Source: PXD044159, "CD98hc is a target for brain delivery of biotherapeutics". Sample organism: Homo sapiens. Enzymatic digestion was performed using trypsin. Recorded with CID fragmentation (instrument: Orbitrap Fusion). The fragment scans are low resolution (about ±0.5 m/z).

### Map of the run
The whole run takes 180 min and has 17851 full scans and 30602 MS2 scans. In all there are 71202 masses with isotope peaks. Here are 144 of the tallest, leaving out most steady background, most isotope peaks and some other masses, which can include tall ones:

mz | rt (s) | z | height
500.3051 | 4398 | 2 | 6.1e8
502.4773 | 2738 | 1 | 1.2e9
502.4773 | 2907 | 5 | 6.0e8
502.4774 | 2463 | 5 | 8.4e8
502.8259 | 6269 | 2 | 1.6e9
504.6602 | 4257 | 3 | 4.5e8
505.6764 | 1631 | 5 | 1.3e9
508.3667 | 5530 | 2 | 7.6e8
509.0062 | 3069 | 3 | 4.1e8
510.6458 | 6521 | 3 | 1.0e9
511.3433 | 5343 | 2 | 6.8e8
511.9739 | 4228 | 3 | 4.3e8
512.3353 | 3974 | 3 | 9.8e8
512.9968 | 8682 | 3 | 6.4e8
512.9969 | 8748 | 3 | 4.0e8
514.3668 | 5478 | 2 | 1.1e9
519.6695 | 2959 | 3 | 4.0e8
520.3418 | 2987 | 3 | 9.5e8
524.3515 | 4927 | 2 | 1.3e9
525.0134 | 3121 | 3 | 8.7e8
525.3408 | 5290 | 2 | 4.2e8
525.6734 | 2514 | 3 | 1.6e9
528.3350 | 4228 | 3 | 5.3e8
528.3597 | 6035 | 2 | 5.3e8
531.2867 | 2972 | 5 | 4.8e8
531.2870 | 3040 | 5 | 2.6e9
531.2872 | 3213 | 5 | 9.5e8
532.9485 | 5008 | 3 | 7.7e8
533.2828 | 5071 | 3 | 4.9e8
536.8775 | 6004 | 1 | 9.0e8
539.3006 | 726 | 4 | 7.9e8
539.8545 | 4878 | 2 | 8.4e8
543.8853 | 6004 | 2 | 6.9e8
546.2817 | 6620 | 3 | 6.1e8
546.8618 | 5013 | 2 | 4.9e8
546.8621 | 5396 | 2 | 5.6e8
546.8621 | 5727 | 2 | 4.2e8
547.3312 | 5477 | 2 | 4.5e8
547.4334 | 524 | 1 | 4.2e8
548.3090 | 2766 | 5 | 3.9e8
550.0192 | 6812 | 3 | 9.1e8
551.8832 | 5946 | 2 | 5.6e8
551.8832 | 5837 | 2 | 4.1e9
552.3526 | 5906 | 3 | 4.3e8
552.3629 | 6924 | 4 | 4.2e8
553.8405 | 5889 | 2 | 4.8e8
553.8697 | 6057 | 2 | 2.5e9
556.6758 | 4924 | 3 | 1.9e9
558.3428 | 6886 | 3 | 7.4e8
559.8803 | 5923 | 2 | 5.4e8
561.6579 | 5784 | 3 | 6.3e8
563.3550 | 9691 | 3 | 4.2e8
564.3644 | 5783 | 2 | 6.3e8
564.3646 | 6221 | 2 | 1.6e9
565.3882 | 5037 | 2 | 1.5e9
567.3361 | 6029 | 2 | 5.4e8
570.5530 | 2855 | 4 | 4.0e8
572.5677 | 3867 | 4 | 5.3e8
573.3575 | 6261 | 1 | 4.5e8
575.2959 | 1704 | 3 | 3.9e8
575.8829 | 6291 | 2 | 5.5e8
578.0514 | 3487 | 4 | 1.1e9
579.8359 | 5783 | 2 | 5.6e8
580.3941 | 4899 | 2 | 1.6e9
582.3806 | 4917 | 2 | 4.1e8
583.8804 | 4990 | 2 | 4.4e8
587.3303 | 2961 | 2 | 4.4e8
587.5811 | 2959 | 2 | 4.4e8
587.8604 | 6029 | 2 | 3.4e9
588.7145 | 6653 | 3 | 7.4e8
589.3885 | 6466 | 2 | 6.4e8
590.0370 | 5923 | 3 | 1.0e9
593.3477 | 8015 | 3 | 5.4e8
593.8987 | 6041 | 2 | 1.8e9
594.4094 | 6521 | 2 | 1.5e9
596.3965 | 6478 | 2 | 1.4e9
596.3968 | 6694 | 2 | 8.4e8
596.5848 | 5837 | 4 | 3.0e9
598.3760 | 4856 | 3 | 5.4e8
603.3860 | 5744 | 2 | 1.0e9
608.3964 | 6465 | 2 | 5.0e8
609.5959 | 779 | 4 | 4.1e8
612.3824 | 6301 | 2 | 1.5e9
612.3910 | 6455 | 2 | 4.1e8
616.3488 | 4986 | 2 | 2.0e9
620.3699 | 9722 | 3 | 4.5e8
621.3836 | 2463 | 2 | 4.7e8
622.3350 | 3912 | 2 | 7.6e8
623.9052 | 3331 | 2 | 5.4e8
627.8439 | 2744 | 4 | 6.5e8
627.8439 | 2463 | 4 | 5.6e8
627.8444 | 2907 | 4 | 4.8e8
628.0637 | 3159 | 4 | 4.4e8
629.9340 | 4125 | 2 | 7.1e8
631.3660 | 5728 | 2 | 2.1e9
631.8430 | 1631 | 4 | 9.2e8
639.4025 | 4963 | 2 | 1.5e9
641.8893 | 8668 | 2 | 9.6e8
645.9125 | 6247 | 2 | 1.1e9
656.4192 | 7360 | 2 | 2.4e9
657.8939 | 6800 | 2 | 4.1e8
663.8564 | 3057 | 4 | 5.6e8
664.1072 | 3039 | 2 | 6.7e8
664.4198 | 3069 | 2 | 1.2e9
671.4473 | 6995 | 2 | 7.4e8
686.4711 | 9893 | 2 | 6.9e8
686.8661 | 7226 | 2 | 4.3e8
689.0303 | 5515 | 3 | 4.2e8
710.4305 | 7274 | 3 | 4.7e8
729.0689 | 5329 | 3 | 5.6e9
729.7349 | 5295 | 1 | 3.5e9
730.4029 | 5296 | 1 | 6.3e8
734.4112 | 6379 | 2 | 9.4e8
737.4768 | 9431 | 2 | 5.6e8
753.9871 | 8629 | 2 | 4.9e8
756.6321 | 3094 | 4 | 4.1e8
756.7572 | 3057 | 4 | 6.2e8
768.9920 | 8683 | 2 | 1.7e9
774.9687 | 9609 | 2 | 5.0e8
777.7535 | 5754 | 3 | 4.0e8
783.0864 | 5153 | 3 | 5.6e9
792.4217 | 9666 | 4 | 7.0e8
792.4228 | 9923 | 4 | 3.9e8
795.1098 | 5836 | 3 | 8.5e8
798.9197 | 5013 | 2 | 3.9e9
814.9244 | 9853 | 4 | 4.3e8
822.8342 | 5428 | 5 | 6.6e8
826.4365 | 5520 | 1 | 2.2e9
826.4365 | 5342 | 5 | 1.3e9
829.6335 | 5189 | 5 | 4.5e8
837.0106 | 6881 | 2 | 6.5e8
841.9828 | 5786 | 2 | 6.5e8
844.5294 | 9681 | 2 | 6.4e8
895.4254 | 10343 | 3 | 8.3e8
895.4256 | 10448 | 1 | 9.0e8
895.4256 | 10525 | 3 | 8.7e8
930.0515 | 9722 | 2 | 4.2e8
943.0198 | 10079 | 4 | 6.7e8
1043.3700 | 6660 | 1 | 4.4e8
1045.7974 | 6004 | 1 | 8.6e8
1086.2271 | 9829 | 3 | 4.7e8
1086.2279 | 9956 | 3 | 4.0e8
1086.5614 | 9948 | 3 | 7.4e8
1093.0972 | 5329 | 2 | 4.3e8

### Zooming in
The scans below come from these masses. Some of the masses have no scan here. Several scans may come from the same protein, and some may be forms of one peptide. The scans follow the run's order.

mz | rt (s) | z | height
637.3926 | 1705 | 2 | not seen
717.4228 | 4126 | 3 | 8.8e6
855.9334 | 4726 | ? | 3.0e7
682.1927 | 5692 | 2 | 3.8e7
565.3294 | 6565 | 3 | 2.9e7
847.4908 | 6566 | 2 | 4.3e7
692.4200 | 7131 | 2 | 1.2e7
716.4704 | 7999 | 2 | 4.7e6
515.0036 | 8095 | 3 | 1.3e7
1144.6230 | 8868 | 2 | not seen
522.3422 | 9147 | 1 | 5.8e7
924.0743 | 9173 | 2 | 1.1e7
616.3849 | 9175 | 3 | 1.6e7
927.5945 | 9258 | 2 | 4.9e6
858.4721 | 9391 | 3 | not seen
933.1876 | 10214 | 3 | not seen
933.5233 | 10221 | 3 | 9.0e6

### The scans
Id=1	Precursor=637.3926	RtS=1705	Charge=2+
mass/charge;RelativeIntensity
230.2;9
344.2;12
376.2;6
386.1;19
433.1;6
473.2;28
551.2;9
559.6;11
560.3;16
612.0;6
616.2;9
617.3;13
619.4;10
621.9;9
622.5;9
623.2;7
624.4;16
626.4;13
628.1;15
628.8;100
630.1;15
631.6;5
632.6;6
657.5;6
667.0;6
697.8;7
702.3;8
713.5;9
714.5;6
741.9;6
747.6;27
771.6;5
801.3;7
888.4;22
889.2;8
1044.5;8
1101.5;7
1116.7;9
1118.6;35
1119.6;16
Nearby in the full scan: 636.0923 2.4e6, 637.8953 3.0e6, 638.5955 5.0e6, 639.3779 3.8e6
Matches: {"(tmt)-RWAASPK(tmt)": "99%"}
Protein: Talin-1 (TLN1, Q9Y490) (or a close relative)
Fragment matches: y2 at 473.2, y6 at 888.4, b1 at 386.1, y3 at 560.3, y5 at 702.3, y6 iso1 at 889.2, b5 at 801.3, y1 at 376.2

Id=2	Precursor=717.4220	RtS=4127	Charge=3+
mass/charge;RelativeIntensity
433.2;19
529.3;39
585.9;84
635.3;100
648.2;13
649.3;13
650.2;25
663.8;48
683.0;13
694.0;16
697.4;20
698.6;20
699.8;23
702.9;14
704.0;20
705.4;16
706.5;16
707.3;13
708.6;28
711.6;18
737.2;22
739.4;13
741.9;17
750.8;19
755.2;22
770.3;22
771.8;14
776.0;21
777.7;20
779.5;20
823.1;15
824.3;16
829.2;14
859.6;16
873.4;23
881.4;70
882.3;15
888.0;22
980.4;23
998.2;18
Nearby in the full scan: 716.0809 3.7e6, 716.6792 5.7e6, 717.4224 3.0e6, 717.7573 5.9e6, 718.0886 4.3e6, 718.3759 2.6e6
Matches: {"(tmt)-K(tmt)GQTLALVGSSGC(cam)GK(tmt)": "99%"}
Protein: ATP-dependent translocase ABCB1 (ABCB1, P08183) (or a close relative)
Fragment matches: b8++ at 635.3, b7++ at 585.9, y7 at 881.4, b9++ at 663.8, b6++ at 529.3, y4 at 650.2, b4 at 873.4, y8 at 980.4, y5 at 737.2, b14++ at 888.0, b12++ at 779.5, y2 at 433.2, b11++ at 750.8, precursor-H2O+++ at 711.6, b11-H2O++ at 741.9, b13++ at 859.6, y6 at 824.3, y7 iso1 at 882.3

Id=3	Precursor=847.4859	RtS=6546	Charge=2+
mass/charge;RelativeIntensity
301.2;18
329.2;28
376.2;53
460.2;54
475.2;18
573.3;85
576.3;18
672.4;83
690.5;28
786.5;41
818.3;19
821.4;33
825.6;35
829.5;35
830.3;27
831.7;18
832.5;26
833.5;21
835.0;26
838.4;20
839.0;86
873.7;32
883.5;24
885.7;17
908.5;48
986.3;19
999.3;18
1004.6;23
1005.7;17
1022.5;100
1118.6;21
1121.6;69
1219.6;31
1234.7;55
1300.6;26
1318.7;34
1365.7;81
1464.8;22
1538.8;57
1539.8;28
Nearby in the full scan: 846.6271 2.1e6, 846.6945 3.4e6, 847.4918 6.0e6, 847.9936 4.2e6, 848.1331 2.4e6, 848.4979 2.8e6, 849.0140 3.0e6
Matches: {"(tmt)-VMLVNSMNTVK(tmt)": "90%"}
Protein: Vinculin (VCL, P18206)
Fragment matches: y7 at 1022.5, b3 at 573.3, b4 at 672.4, y10 at 1365.7, y8 at 1121.6, y9 at 1234.7, b2 at 460.2, y1 at 376.2, y6 at 908.5, b5 at 786.5, b10 at 1318.7, y5 at 821.4, b9 at 1219.6, y4 at 690.5, b1 at 329.2, b10-H2O at 1300.6, b7 at 1004.6, b8 at 1118.6, precursor-H2O++ at 838.4, a1 at 301.2, y2 at 475.2, y3 at 576.3, b7 iso1 at 1005.7

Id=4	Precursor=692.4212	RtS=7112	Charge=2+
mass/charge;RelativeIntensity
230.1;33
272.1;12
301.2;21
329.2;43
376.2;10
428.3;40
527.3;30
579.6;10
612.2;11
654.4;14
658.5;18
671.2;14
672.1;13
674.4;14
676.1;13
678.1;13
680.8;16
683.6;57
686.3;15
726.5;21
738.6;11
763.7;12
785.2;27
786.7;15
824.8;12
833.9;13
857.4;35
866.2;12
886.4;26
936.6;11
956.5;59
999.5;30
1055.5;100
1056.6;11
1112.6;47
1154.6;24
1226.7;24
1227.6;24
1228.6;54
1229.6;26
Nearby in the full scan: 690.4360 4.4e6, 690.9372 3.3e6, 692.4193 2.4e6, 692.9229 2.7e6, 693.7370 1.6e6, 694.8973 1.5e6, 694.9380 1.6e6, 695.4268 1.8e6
Matches: {"(tmt)-VVVMNNILPR": "99%"}
Protein: Phosphatidylinositol 4-phosphate 5-kinase type-1 gamma (PIP5K1C, O60331)
Fragment matches: y9 at 1055.5, y8 at 956.5, precursor-H2O++ at 683.6, b8 at 1112.6, b1 at 329.2, b2 at 428.3, y7 at 857.4, b7 at 999.5, b3 at 527.3, b6 at 886.4, a1 at 301.2, y6 at 726.5, b4 at 658.5, y2 at 272.1, y5 at 612.2, y9 iso1 at 1056.6

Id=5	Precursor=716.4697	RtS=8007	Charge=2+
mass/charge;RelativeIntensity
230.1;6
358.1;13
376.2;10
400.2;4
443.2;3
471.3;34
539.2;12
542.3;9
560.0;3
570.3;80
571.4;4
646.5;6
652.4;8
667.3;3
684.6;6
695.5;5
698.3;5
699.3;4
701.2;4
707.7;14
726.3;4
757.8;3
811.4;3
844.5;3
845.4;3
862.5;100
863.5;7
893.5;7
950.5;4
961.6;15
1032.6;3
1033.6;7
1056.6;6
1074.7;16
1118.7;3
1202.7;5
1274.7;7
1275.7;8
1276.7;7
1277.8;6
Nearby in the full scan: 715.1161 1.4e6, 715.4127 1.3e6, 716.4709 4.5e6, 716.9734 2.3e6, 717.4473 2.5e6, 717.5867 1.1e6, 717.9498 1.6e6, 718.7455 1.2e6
Matches: {"(tmt)-QLVPLLYK(tmt)": "99%"}
Protein: Desert hedgehog protein (DHH, O43323)
Fragment matches: y5 at 862.5, b3 at 570.3, b2 at 471.3, y7 at 1074.7, y6 at 961.6, precursor-H2O++ at 707.7, b1 at 358.1, y2 at 539.2, y1 at 376.2, a3 at 542.3, y3 at 652.4, y5 iso1 at 863.5, b6 at 893.5, b7 at 1056.6, b3 iso1 at 571.4, y5-H2O at 844.5, a2 at 443.2, b4 at 667.3

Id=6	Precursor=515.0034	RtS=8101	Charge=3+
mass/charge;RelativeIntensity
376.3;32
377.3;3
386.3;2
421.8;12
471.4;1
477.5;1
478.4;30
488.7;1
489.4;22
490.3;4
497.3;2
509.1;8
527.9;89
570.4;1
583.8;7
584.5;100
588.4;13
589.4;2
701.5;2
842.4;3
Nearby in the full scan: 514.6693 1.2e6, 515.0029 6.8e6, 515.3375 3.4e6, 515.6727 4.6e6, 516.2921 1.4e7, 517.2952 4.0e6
Matches: {"(tmt)-AVASAAAALVLK(tmt)": "99%"}
Protein: Talin-1 (TLN1, Q9Y490)
Fragment matches: b11++ at 584.5, b10++ at 527.9, y1 at 376.3, b9++ at 478.4, y2 at 489.4, y3 at 588.4, b8++ at 421.8, precursor-H2O+++ at 509.1, y2 iso1 at 490.3, b8 at 842.4, y3 iso1 at 589.4, y4 at 701.5

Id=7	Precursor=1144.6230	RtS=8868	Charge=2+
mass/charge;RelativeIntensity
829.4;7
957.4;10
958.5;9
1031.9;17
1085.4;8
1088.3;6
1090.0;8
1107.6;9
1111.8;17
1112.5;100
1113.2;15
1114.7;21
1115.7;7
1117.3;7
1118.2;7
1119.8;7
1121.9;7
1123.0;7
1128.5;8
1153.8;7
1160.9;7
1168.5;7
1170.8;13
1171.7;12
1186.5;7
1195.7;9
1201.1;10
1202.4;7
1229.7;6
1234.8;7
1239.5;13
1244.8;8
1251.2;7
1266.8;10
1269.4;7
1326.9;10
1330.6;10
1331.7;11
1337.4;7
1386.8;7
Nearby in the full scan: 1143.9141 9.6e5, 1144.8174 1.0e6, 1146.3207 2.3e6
Matches: {"(tmt)-VAMANIQPQM(ox)LVAGATSIAR isolated at M+1": "25%", "(tmt)-VAMANIQPQ(deam)M(ox)LVAGATSIAR": "20%", "(tmt)-VAMANIQP(ox)Q(deam)MLVAGATSIAR": "10%"}
Protein: Vinculin (VCL, P18206), if the peptide is right
Fragment matches under the best match: y13 iso1 at 1331.7, y13 at 1330.6, b7 at 957.4, b6 at 829.4

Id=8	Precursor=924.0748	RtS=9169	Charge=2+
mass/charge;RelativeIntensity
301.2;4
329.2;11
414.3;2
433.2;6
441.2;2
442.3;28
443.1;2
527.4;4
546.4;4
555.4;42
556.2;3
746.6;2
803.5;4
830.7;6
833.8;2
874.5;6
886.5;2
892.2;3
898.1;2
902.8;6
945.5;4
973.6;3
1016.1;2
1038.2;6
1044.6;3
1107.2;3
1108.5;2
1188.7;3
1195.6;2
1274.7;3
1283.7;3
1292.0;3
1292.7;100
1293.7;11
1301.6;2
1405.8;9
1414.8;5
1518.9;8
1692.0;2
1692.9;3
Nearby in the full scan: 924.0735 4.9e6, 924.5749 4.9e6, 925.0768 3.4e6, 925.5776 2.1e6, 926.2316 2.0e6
Matches: {"(tmt)-VLIPSYAAGSIIGK(tmt)": "99%"}
Protein: RNA-binding protein Nova-2 (NOVA2, Q9UNW9) (or a close relative)
Fragment matches: y11 at 1292.7, b3 at 555.4, b2 at 442.3, y11 iso1 at 1293.7, b1 at 329.2, y12 at 1405.8, y13 at 1518.9, y2 at 433.2, b12 at 1414.8, a3 at 527.4, y3 at 546.4, a1 at 301.2, y6 at 803.5, b7 at 973.6, b3 iso1 at 556.2, y11-H2O at 1274.7, b8 at 1044.6, b11-H2O at 1283.7, b10 at 1188.7, b11 at 1301.6, y10 at 1195.6, a2 at 414.3, y5 at 746.6, b2 iso1 at 443.1

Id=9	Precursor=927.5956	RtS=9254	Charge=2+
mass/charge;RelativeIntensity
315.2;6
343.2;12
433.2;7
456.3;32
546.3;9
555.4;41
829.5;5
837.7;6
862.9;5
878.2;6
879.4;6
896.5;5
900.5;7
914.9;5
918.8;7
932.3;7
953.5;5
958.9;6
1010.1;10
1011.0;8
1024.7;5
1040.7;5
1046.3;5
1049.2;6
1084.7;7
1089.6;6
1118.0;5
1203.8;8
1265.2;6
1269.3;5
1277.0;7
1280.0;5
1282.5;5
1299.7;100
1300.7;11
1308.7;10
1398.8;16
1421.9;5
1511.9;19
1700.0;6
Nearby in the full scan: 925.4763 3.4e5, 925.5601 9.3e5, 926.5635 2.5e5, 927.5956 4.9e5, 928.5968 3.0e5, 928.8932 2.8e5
Matches: {"(tmt)-LIVPNSTAGLIIGK(tmt)": "65%", "(tmt)-IIVPNSTAGLIIGK(tmt)": "35%"}
These differ only by I and L, which have the same mass.
Protein: RNA-binding protein Nova-2 (NOVA2, Q9UNW9) (or a close relative)
Fragment matches under the best match: y11 at 1299.7, b3 at 555.4, b2 at 456.3, y13 at 1511.9, y12 at 1398.8, b1 at 343.2, y11 iso1 at 1300.7, b11 at 1308.7, y3 at 546.3, y2 at 433.2, precursor-H2O++ at 918.8, y7 at 900.5, a1 at 315.2, y6 at 829.5, b12 at 1421.9

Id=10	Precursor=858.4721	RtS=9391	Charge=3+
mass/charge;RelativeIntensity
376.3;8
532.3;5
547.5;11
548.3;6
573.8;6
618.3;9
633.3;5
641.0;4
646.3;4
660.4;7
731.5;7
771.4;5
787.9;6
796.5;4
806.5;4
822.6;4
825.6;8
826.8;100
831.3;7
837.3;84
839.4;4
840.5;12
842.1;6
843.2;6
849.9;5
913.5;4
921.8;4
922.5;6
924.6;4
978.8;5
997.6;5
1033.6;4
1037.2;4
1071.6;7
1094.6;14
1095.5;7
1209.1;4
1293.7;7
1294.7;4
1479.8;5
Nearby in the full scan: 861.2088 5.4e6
Matches: {"(tmt)-TLGSAFLNIM(ox)WPHEIANGK(tmt)": "99%"}
Protein: Integrin alpha-7 (ITGA7, Q13683)
Fragment matches: y8 at 1094.6, y3 at 547.5, y4 at 618.3, y1 at 376.3, y8 iso1 at 1095.5, y5 at 731.5, b10 at 1293.7, b9++ at 573.8, y7 at 997.6, b11 at 1479.8, y9++ at 641.0, y16++ at 1037.2, b8 at 1033.6, b10 iso1 at 1294.7, b6 at 806.5

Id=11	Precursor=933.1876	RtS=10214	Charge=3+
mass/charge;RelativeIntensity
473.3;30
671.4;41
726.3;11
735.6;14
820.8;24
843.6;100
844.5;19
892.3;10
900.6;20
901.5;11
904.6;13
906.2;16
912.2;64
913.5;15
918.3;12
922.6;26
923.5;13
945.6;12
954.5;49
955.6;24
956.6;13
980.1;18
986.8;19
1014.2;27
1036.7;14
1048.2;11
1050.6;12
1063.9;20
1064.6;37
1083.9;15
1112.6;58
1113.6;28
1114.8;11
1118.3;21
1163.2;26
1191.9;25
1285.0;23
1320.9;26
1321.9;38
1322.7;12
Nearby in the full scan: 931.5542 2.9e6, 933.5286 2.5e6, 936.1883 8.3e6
Matches: {"(tmt)-WFYIDFGGLK(tmt)PAGSEPTPK(tmt)": "99%"}
Protein: Electrogenic aspartate/glutamate antiporter SLC25A12, mitochondrial (SLC25A12, O75746)
Fragment matches: b10++ at 843.6, y9 or b16++ at 1112.6, b5 at 954.5, y4 at 671.4, y2 at 473.3, y14++ at 922.6, b17++ at 1163.2, y18++ at 1191.9, b5 iso1 at 955.6, y12++ at 820.8, y17++ at 1118.3, b15++ at 1063.9, y15++ at 980.1, y16++ at 1036.7, y10++ at 735.6, b3 at 726.3, b11++ at 892.3

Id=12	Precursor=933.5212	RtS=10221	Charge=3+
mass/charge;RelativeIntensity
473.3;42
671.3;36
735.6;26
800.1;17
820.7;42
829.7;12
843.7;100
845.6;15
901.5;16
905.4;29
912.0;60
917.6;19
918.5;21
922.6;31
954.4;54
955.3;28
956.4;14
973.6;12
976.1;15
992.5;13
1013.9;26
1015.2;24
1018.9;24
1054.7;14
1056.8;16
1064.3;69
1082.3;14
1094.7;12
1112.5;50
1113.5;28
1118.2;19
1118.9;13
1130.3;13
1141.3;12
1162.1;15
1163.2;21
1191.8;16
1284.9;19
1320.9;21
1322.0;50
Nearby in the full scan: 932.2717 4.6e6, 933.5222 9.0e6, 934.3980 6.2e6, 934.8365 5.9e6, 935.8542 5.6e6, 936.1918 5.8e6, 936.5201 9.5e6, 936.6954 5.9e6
Matches: {"(tmt)-WFYIDFGGLK(tmt)PAGSEPTPK(tmt) isolated at M+1": "99%"}
Protein: Electrogenic aspartate/glutamate antiporter SLC25A12, mitochondrial (SLC25A12, O75746)
Fragment matches: b10++ at 843.7, b15++ at 1064.3, b5 at 954.4, y9 or b16++ at 1112.5, y12++ at 820.7, y2 at 473.3, y4 at 671.3, y14++ at 922.6, b5 iso1 at 955.3, y10++ at 735.6, b12-H2O++ at 918.5, b17++ at 1163.2, y17++ at 1118.2, y18++ at 1191.8

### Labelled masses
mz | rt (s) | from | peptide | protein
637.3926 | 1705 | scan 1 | (tmt)-RWAASPK(tmt) | TLN1 (or a close relative)
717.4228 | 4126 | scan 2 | (tmt)-K(tmt)GQTLALVGSSGC(cam)GK(tmt) | ABCB1 (or a close relative)
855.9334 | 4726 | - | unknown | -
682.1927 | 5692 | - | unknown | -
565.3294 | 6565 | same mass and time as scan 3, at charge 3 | (tmt)-VMLVNSMNTVK(tmt) | VCL
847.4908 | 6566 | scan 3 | (tmt)-VMLVNSMNTVK(tmt) | VCL
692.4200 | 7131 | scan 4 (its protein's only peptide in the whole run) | (tmt)-VVVMNNILPR | PIP5K1C (rests on one peptide)
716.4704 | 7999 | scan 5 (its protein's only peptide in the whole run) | (tmt)-QLVPLLYK(tmt) | DHH (rests on one peptide)
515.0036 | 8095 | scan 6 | (tmt)-AVASAAAALVLK(tmt) | TLN1
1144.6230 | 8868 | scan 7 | (tmt)-VAMANIQPQM(ox)LVAGATSIAR isolated at M+1 (only a guess) | VCL, if the peptide is right
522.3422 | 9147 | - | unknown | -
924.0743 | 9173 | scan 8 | (tmt)-VLIPSYAAGSIIGK(tmt) | NOVA2 (or a close relative)
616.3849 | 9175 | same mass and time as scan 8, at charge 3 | (tmt)-VLIPSYAAGSIIGK(tmt) | NOVA2 (or a close relative)
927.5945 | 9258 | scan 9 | (tmt)-LIVPNSTAGLIIGK(tmt) (I or L uncertain) | NOVA2 (or a close relative)
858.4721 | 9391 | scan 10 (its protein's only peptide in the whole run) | (tmt)-TLGSAFLNIM(ox)WPHEIANGK(tmt) | ITGA7 (rests on one peptide)
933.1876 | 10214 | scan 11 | (tmt)-WFYIDFGGLK(tmt)PAGSEPTPK(tmt) | SLC25A12
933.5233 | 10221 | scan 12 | (tmt)-WFYIDFGGLK(tmt)PAGSEPTPK(tmt) isolated at M+1 | SLC25A12

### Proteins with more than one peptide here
- Scans 1 and 6: 2 peptides of Talin-1 (TLN1, Q9Y490). These scans cover residues 358-364 and 674-685 of its 2541 residues. 1 of the peptides could also come from a close relative.
- Scans 8 and 9: 2 peptides of RNA-binding protein Nova-2 (NOVA2, Q9UNW9). These scans cover residues 37-50 and 135-148 of its 492 residues. Each could also come from a close relative.